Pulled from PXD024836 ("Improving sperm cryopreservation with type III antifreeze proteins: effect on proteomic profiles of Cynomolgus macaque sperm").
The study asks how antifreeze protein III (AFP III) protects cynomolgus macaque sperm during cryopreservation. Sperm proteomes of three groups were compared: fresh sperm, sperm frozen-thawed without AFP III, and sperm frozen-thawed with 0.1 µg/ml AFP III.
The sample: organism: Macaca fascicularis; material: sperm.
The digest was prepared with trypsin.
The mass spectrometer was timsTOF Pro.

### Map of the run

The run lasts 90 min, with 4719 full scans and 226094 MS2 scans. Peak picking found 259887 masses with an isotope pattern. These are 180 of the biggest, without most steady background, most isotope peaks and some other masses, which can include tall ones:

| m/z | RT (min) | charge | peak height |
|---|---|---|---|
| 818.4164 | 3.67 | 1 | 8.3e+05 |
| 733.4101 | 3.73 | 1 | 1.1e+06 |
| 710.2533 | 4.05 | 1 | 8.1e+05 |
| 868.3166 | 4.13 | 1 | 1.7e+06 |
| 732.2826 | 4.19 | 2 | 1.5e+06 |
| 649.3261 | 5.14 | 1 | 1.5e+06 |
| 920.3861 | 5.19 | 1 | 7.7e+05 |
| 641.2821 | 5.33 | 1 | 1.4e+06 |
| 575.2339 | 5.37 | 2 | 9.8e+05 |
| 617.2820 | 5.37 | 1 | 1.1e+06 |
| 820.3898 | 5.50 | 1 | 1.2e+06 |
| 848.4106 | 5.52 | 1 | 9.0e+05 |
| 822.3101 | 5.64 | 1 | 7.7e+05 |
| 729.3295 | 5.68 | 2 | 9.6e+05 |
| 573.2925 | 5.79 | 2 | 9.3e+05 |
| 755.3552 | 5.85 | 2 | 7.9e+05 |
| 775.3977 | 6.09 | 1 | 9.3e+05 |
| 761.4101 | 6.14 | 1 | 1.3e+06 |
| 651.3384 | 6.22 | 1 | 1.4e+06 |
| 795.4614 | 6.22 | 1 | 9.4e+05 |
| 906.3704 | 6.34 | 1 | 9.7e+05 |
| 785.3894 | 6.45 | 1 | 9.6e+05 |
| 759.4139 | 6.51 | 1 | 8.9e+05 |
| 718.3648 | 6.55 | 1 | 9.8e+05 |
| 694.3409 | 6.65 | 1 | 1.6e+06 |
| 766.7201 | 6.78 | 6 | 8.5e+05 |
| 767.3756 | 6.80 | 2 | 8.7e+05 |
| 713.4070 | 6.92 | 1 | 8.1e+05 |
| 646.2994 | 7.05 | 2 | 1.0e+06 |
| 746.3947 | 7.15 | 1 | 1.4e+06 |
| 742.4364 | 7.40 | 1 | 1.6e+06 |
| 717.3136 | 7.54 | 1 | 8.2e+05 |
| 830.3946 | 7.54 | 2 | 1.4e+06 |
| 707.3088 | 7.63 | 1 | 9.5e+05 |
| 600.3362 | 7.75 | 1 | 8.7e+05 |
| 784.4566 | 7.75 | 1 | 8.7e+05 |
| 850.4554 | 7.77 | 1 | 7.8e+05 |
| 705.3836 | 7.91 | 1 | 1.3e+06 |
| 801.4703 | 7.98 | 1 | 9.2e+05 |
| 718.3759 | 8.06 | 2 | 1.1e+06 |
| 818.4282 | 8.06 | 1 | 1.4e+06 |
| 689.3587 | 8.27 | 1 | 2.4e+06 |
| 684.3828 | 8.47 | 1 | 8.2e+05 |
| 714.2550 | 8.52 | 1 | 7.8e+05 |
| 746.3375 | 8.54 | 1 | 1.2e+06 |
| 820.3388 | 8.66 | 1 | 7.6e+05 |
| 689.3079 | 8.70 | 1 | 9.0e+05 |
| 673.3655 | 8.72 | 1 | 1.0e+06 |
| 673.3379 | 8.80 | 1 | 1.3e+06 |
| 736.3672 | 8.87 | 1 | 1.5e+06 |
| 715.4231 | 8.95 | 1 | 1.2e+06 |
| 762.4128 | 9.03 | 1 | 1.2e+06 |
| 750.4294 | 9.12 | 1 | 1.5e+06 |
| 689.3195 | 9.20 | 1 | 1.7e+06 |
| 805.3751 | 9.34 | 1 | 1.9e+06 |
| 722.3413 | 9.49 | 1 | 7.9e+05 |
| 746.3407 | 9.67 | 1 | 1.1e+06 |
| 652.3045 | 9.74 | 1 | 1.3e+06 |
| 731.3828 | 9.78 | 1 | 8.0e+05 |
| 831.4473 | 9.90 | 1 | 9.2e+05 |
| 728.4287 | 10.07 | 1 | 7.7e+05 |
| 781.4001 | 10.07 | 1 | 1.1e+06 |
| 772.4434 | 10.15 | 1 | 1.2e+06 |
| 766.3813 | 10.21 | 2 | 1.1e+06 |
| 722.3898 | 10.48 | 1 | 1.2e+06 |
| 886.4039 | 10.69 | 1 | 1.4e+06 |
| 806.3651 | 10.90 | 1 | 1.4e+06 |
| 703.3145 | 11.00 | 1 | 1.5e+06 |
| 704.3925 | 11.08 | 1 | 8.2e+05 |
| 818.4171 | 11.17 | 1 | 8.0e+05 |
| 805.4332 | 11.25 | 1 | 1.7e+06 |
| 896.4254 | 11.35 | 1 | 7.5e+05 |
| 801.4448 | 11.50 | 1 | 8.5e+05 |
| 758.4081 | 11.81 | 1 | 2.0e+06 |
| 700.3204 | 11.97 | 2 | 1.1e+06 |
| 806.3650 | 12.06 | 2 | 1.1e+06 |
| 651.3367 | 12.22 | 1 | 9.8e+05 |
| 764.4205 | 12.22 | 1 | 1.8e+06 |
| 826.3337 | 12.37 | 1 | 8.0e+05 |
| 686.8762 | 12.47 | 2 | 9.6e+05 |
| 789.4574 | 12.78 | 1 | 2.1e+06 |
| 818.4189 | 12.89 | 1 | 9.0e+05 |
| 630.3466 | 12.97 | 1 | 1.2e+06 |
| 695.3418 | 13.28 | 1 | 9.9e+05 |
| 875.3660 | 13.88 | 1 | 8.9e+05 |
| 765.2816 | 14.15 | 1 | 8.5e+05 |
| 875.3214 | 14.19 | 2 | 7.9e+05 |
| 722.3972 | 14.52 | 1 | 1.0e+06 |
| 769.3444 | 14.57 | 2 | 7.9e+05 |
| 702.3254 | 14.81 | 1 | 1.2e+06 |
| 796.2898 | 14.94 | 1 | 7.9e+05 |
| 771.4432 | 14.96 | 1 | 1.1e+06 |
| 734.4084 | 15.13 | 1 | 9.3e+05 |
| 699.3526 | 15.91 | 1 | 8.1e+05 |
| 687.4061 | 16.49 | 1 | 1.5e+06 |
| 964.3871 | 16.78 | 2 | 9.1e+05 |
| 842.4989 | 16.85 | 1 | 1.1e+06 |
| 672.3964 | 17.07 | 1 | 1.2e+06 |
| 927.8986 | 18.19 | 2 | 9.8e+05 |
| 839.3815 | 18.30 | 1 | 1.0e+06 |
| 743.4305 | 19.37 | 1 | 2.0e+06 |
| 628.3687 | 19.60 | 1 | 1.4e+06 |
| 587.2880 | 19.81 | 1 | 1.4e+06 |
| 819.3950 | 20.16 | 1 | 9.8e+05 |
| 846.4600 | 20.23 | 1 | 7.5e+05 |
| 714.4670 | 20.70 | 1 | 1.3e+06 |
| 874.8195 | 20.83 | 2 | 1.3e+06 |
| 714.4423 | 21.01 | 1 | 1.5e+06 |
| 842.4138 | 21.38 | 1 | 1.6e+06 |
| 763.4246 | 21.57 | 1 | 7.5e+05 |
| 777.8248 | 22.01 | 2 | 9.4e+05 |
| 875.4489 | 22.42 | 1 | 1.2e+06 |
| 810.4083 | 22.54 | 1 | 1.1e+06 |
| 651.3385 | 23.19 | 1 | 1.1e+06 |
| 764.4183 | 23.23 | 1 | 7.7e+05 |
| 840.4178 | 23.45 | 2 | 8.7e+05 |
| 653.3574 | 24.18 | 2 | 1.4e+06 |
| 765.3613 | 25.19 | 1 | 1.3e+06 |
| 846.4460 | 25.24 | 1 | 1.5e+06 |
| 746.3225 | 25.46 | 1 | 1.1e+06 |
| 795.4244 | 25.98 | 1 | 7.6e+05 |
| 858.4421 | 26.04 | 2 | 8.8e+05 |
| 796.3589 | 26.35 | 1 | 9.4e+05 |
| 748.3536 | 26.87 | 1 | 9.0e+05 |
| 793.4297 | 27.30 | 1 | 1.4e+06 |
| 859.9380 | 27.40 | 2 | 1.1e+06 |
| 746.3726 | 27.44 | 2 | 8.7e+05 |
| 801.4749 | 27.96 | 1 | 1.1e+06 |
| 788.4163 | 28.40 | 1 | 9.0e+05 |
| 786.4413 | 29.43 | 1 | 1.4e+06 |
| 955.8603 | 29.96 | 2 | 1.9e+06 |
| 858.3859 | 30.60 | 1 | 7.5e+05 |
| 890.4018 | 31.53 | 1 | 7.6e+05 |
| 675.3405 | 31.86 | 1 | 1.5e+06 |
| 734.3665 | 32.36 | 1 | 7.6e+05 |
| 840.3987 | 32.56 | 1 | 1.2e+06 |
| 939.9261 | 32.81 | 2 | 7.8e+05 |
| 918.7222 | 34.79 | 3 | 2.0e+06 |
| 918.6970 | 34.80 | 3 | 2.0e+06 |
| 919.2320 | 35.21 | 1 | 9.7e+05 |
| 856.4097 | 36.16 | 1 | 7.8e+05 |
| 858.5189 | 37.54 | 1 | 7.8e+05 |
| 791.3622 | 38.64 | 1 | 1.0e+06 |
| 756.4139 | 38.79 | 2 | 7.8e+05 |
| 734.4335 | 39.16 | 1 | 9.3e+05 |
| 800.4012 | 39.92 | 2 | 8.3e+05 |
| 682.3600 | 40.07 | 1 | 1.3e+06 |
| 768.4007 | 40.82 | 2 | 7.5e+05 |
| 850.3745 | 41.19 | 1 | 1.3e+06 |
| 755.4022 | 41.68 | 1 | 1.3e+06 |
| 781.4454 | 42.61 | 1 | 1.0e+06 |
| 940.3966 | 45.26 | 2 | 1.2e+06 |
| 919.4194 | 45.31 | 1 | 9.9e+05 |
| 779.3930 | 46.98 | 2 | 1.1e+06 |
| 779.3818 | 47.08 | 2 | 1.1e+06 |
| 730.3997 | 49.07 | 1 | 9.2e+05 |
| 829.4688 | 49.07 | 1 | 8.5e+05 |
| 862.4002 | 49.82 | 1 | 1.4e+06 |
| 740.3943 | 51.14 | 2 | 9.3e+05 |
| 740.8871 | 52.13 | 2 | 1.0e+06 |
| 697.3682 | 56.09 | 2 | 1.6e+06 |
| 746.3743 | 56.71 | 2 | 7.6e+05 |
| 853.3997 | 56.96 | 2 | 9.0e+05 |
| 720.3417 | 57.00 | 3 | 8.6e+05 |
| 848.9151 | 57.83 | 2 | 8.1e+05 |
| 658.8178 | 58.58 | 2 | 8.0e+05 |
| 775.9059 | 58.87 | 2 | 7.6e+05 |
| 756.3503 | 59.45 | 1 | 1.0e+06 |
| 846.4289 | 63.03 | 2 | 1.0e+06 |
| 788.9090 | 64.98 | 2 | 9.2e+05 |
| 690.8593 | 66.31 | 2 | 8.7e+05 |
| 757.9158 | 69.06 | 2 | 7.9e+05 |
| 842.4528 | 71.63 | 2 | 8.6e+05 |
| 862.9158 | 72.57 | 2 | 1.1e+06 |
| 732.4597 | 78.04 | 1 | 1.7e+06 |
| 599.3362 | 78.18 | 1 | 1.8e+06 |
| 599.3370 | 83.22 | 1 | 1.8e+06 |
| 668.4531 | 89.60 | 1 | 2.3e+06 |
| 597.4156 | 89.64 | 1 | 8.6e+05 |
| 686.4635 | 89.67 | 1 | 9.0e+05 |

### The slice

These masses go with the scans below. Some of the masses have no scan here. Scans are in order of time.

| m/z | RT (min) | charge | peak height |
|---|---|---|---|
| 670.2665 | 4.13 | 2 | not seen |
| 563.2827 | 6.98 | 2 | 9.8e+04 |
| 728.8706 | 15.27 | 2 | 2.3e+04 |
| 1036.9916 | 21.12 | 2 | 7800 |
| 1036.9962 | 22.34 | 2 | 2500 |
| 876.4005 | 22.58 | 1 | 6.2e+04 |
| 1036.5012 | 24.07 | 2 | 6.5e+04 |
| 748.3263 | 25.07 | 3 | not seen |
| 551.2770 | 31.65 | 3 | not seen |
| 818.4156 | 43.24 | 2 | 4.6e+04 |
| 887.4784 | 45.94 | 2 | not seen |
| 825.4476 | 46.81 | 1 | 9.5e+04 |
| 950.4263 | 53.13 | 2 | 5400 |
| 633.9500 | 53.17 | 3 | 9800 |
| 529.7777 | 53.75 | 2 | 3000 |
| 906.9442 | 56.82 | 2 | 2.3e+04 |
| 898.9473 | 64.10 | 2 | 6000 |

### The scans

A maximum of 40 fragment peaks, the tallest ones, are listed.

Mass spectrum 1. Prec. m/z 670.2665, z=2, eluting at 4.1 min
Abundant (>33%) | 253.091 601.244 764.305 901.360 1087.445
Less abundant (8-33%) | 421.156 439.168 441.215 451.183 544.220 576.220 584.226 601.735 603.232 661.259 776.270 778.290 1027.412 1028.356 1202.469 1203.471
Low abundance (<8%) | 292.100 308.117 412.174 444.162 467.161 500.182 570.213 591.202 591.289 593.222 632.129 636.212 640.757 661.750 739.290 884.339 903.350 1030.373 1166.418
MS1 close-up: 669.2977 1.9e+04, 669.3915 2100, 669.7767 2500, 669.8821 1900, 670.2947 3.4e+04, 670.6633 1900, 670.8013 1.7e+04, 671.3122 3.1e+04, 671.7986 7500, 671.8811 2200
Annotated peaks: y3+ = 441.215 | y4+ = 601.244 | y5+ = 764.305 | y6+ = 901.360 | y6++ = 451.183 | y7+ = 1087.445 | y7++ = 544.220 | y8+ = 1202.469 | y8++ = 601.735 | b2+ = 253.091 | b3+ = 439.168 | b4+ = 576.220 | b5+ = 739.290 | b7+ = 1028.356 | y4-NH3+ = 584.226 | y6-NH3+ = 884.339 | y8-NH3++ = 593.222 | b3-H2O+ = 421.156 | prec-H2O++ = 661.259 | prec-NH3++ = 661.750 | y8+ isotope = 1203.471
Potential peptides: {"HDWHYC(cam)EHR": "confident, 99%"}

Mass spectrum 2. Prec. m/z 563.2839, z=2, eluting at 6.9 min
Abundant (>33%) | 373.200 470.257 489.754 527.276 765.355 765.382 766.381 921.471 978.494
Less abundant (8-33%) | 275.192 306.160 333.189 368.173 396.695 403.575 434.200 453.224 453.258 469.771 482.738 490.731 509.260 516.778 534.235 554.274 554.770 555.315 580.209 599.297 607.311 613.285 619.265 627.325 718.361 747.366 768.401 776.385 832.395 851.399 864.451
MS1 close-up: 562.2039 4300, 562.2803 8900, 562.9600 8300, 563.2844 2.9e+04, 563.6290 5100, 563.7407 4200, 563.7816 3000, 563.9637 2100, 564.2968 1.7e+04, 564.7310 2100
Annotated peaks: y4+ = 470.257 | y5+ = 527.276 | y7+ = 765.382 | y8+ = 864.451 | y9+ = 921.471 | y10+ = 978.494 | y10++ = 489.754 | y7-H2O+ = 747.366 | prec-H2O++ = 554.274 | prec-NH3++ = 554.770
Potential peptides: {"FGGVTHGPPEK": "confident, 99%"}

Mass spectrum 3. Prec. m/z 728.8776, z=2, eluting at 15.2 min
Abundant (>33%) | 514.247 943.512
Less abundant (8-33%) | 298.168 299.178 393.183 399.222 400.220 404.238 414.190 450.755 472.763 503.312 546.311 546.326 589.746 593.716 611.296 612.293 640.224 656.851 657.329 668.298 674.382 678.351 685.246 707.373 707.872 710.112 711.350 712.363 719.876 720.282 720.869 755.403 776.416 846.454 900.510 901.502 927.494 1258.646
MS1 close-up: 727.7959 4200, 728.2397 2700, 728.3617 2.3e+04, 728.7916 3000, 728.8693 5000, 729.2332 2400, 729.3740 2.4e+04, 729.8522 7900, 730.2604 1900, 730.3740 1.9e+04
Annotated peaks: y4+ = 546.326 | y6+ = 674.382 | y8+ = 846.454 | y9+ = 943.512 | y12+ = 1258.646 | y13++ = 678.351 | b3+ = 298.168 | b4+ = 399.222 | b5+ = 514.247 | b6+ = 611.296 | prec-H2O++ = 719.876
Potential peptides: {"TPVTDPATGAVK(carb)EK": "tentative, 60%", "TPVTDPATGAVKEK(carb)": "doubtful, 10%"}
The site of the modification is ambiguous.

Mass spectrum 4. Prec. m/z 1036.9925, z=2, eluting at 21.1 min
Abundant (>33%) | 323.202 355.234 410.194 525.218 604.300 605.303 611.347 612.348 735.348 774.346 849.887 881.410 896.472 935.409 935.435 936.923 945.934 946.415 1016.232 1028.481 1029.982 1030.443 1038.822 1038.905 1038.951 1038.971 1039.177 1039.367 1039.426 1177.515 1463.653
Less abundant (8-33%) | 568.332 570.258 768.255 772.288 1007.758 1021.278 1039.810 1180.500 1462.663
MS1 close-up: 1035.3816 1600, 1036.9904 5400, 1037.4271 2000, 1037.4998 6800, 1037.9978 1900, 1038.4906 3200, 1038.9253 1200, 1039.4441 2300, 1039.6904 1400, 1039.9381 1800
Annotated peaks: y5+ = 604.300 | y6+ = 735.348 | y8+ = 935.435 | y10+ = 1177.515 | y13+ = 1462.663 | b6+ = 611.347 | b9+ = 896.472 | prec-NH3++ = 1028.481
Potential peptides: {"AIQQGIN(deam)AVNQEAMNNTQK": "leaning, 65%"}

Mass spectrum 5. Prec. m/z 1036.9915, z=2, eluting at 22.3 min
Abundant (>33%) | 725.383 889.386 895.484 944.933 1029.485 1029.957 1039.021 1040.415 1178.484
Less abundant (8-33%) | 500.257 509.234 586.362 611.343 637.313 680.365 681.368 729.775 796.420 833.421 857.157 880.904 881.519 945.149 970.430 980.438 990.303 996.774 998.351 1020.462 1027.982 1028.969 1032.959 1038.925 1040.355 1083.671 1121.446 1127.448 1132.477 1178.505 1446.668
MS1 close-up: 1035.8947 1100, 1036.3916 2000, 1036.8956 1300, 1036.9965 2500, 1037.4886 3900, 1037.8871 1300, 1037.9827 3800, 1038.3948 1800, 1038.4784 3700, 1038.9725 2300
Annotated peaks: y10+ = 1178.505 | y16++ = 880.904 | y17++ = 944.933 | b6+ = 611.343 | b7+ = 725.383 | b8+ = 796.420 | b9+ = 895.484 | prec-H2O++ = 1027.982
Potential peptides: {"AIQQGINAVNQEAMN(deam)NTQK": "doubtful, 10%", "AIQQGINAVN(deam)QEAMNNTQK": "doubtful, 10%", "AIQQGINAVNQEAMNN(deam)TQK": "doubtful, 10%"}
The site of the modification is ambiguous.

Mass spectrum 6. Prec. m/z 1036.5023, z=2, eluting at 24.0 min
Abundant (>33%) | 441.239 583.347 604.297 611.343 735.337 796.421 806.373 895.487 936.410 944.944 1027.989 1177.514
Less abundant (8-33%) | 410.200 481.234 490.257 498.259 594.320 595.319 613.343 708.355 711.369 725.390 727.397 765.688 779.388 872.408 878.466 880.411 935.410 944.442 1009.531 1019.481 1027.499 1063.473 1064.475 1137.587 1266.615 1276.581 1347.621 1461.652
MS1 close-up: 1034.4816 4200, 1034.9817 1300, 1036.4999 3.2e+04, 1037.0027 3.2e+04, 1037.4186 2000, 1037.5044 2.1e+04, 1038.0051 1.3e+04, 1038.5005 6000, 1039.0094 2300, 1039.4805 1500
Annotated peaks: y4+ = 490.257 | y5+ = 604.297 | y6+ = 735.337 | y7+ = 806.373 | y8+ = 935.410 | y9+ = 1063.473 | y10+ = 1177.514 | y11+ = 1276.581 | y12+ = 1347.621 | y13+ = 1461.652 | y16++ = 880.411 | y17++ = 944.442 | b4+ = 441.239 | b5+ = 498.259 | b6+ = 611.343 | b7+ = 725.390 | b8+ = 796.421 | b9+ = 895.487 | b10+ = 1009.531 | b11+ = 1137.587 | b12+ = 1266.615 | b5-NH3+ = 481.234 | b6-NH3+ = 594.320 | b7-NH3+ = 708.355 | b8-NH3+ = 779.388 | b9-NH3+ = 878.466 | a6+ = 583.347 | prec-H2O++ = 1027.499 | prec-NH3++ = 1027.989 | y9+ isotope = 1064.475
Potential peptides: {"AIQQGINAVNQEAMNNTQK": "confident, 99%"}

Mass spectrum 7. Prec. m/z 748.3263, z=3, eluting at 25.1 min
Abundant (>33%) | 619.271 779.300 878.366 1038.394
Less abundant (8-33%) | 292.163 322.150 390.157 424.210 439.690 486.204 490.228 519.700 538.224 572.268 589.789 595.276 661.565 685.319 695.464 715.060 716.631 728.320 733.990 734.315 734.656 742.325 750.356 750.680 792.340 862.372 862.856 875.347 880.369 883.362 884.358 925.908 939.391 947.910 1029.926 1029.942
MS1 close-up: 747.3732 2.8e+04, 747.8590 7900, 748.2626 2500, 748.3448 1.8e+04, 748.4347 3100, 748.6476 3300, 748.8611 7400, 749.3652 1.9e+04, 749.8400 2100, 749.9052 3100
Annotated peaks: y4+ = 490.228 | y5+ = 619.271 | y6+ = 779.300 | y6++ = 390.157 | y7+ = 878.366 | y7++ = 439.690 | y8+ = 1038.394 | y8++ = 519.700 | y14++ = 883.362 | b6+ = 792.340 | b8-NH3++ = 538.224 | a2+ = 322.150 | prec-H2O+++ = 742.325 | int(YK) = 292.163 | int(PGC(cam)K(carb)) = 486.204
Potential peptides: {"WYKPGC(cam)K(carb)ELC(cam)VC(cam)ESNNR": "tentative, 40%"}

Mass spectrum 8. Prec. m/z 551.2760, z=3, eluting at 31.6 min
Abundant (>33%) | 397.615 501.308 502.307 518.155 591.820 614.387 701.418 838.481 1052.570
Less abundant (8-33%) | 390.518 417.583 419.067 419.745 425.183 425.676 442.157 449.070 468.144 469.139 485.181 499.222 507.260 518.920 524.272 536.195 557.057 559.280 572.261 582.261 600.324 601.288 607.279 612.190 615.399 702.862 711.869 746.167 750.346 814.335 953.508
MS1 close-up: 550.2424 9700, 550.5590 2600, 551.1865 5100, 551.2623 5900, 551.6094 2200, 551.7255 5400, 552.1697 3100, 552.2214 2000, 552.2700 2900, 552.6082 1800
Annotated peaks: y4+ = 501.308 | y5+ = 614.387 | y6+ = 701.418 | y7+ = 838.481 | y7++ = 419.745 | y8+ = 953.508 | y9+ = 1052.570 | y10++ = 600.324 | b7+ = 814.335 | y10-NH3++ = 591.820 | b7-CH4SO+ = 750.346 | int(HFVD) = 499.222
Potential peptides: {"PAM(ox)HFVDHSLQVVR": "fairly confident, 95%"}

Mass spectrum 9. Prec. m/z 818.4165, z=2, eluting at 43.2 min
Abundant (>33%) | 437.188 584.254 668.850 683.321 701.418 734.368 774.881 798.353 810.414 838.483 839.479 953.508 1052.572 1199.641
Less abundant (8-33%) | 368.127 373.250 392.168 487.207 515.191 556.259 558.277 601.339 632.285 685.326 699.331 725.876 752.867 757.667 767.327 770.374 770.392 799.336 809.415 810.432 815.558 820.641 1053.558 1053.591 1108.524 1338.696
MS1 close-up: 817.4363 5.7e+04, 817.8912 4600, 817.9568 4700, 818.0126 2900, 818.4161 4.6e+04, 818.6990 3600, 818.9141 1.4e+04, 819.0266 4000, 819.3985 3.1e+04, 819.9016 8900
Against scan 8, the neutral mass is about 15.99 Da lighter. The peaks in common include scan 8's y6+, y7+, y8+ and y9+. Shifted by that mass: that scan's b7+ to 798.353.
Annotated peaks: y3+ = 373.250 | y6+ = 701.418 | y7+ = 838.483 | y8+ = 953.508 | y9+ = 1052.572 | y10+ = 1199.641 | y11++ = 668.850 | y12++ = 734.368 | b4+ = 437.188 | b5+ = 584.254 | b6+ = 683.321 | b7+ = 798.353 | b11++ = 632.285 | a5+ = 556.259 | prec-H2O++ = 809.415 | int(AMHF) = 487.207
Potential peptides: {"PAMHFVDHSLQVVR": "confident, 99%"}

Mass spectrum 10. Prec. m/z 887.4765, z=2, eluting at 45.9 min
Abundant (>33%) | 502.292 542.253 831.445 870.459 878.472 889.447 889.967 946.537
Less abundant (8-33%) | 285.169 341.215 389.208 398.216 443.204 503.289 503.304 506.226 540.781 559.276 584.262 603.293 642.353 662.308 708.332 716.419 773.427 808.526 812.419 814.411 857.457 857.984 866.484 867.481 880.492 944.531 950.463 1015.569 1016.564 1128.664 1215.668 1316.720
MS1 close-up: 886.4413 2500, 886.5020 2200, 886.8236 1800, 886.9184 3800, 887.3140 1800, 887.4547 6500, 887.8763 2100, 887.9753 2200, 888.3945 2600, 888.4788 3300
Annotated peaks: y3+ = 389.208 | y4+ = 502.292 | y6+ = 716.419 | y7+ = 831.445 | y8+ = 944.531 | y9+ = 1015.569 | y10+ = 1128.664 | y11+ = 1215.668 | y12+ = 1316.720 | b5+ = 559.276 | b15++ = 814.411 | b5-NH3+ = 542.253 | b8-H2O+ = 812.419 | prec-H2O++ = 878.472 | int(IIN) = 341.215
Potential peptides: {"QTGK(carb)TSIAIDTIINQK": "leaning, 70%", "(carb)-QTGKTSIAIDTIINQK": "doubtful, 15%"}
The site of the modification is ambiguous.

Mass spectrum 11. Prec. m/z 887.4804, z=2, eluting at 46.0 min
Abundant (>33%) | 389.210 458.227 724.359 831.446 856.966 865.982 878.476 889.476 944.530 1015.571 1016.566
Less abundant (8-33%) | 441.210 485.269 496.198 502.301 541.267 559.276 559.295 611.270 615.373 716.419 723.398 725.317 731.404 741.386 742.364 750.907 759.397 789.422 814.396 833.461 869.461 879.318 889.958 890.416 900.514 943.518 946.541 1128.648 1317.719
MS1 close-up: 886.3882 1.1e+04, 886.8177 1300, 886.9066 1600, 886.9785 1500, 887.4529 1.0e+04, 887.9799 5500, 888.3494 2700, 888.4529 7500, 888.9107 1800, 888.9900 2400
Annotated peaks: y3+ = 389.210 | y4+ = 502.301 | y5+ = 615.373 | y6+ = 716.419 | y7+ = 831.446 | y8+ = 944.530 | y9+ = 1015.571 | y10+ = 1128.648 | b4+ = 458.227 | b5+ = 559.276 | b7+ = 759.397 | b9+ = 943.518 | y4-NH3+ = 485.269 | b4-NH3+ = 441.210 | b5-H2O+ = 541.267 | b7-H2O+ = 741.386 | b7-NH3+ = 742.364 | prec-H2O++ = 878.476 | y9+ isotope = 1016.566
Potential peptides: {"QTGK(carb)TSIAIDTIINQK": "fairly confident, 85%"}

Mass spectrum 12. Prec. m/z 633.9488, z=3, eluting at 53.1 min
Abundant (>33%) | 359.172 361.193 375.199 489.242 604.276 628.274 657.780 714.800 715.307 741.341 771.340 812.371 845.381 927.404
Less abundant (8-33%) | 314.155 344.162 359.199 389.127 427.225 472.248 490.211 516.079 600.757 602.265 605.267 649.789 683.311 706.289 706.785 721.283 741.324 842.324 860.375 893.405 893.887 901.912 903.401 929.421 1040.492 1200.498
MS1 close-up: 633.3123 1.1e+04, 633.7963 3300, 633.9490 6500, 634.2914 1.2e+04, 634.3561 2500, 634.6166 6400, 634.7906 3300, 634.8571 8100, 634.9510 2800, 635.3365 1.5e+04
Annotated peaks: y2+ = 361.193 | y4+ = 604.276 | y5+ = 741.341 | y6+ = 812.371 | y7+ = 927.404 | y8+ = 1040.492 | y9+ = 1200.498 | y9++ = 600.757 | y10++ = 657.780 | y11++ = 714.800 | y12++ = 771.340 | y14++ = 901.912 | b3+ = 359.172 | b4+ = 472.248 | b7+ = 860.375 | y2-NH3+ = 344.162 | y11-NH3++ = 706.289 | y14-NH3++ = 893.405 | b6-NH3+ = 683.311 | prec-NH3+++ = 628.274 | int(NFI) = 375.199 | int(NFIN) = 489.242 | y11-NH3++ isotope = 706.785 | y11++ isotope = 715.307
Potential peptides: {"PNFINNC(cam)LDAHNEWR": "confident, 99%"}

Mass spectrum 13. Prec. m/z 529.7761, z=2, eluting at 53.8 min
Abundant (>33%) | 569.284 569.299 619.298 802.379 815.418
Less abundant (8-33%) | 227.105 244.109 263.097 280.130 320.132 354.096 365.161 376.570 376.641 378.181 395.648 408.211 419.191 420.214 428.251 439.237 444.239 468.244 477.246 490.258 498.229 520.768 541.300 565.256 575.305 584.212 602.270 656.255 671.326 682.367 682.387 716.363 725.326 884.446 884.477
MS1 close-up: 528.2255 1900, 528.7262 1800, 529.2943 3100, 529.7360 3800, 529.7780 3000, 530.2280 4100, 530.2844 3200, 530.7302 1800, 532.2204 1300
Annotated peaks: y4+ = 490.258 | y5+ = 619.298 | y7+ = 815.418 | y7++ = 408.211 | b5+ = 569.299 | b6+ = 682.387 | b8+ = 884.446 | y5-NH3+ = 602.270 | a5+ = 541.300 | prec-H2O++ = 520.768
Potential peptides: {"SRPVELSDR": "confident, 98%"}

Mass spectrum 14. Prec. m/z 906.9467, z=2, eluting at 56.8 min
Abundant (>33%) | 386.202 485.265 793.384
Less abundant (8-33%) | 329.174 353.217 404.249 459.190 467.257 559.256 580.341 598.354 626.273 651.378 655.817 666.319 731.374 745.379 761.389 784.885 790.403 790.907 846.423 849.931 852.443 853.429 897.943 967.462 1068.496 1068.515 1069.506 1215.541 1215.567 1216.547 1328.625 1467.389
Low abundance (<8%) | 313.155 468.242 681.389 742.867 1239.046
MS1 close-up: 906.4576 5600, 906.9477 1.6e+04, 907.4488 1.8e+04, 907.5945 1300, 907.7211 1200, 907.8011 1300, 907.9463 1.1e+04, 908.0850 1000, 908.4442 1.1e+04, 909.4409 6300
Annotated peaks: y4+ = 404.249 | y8+ = 852.443 | y9+ = 967.462 | y10+ = 1068.515 | y11+ = 1215.567 | y12+ = 1328.625 | y14++ = 742.867 | y15++ = 793.384 | y16++ = 849.931 | b4+ = 386.202 | b5+ = 485.265 | b6+ = 598.354 | b7+ = 745.379 | b8+ = 846.423 | y12-H2O++ = 655.817 | y15-CH4SO++ = 761.389 | y15-NH3++ = 784.885 | b5-H2O+ = 467.257 | b5-NH3+ = 468.242 | b6-H2O+ = 580.341 | b7-CH4SO+ = 681.389 | prec-H2O++ = 897.943
Potential peptides: {"NITGVLM(ox)TDSDFVSAVK": "confident, 99%"}

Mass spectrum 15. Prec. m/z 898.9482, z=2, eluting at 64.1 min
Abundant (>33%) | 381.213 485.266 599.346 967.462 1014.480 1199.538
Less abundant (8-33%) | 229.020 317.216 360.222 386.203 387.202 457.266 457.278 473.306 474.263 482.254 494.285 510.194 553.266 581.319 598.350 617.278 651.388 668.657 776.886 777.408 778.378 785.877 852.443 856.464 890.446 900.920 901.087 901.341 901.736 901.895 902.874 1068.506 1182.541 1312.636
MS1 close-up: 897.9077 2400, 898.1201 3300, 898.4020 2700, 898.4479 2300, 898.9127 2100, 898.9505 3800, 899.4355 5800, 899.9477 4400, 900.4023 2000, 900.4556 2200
Against scan 14, the neutral mass is about 16.00 Da lighter. Shared peaks include that scan's b4+, b5+, b6+, y8+, y9+ and y10+. Shifted by that mass: scan 14's y12+ to 1312.636.
Annotated peaks: y3+ = 317.216 | y8+ = 852.443 | y9+ = 967.462 | y10+ = 1068.506 | y11+ = 1199.538 | y12+ = 1312.636 | b4+ = 386.203 | b5+ = 485.266 | b6+ = 598.350 | y11-NH3+ = 1182.541 | y15-NH3++ = 776.886 | b6-NH3+ = 581.319 | b10-H2O+ = 1014.480 | prec-NH3++ = 890.446
Potential peptides: {"NITGVLMTDSDFVSAVK": "fairly confident, 90%"}

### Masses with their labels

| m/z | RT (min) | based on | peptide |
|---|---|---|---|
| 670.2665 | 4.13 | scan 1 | HDWHYC(cam)EHR |
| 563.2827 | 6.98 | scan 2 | FGGVTHGPPEK |
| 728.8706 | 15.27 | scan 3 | TPVTDPATGAVK(carb)EK (uncertain) |
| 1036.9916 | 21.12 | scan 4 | AIQQGIN(deam)AVNQEAMNNTQK (uncertain) |
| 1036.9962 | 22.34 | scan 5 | AIQQGINAVNQEAMN(deam)NTQK (only a guess) |
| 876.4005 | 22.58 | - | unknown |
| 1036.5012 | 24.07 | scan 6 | AIQQGINAVNQEAMNNTQK |
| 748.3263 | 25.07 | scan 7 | WYKPGC(cam)K(carb)ELC(cam)VC(cam)ESNNR (only a guess) |
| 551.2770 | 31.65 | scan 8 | PAM(ox)HFVDHSLQVVR |
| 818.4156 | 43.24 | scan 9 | PAMHFVDHSLQVVR |
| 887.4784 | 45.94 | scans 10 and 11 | QTGK(carb)TSIAIDTIINQK |
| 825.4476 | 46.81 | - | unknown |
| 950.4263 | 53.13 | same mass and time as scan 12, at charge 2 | PNFINNC(cam)LDAHNEWR |
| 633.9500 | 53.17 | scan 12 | PNFINNC(cam)LDAHNEWR |
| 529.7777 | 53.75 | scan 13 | SRPVELSDR |
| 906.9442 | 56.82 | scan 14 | NITGVLM(ox)TDSDFVSAVK |
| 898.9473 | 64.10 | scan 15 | NITGVLMTDSDFVSAVK |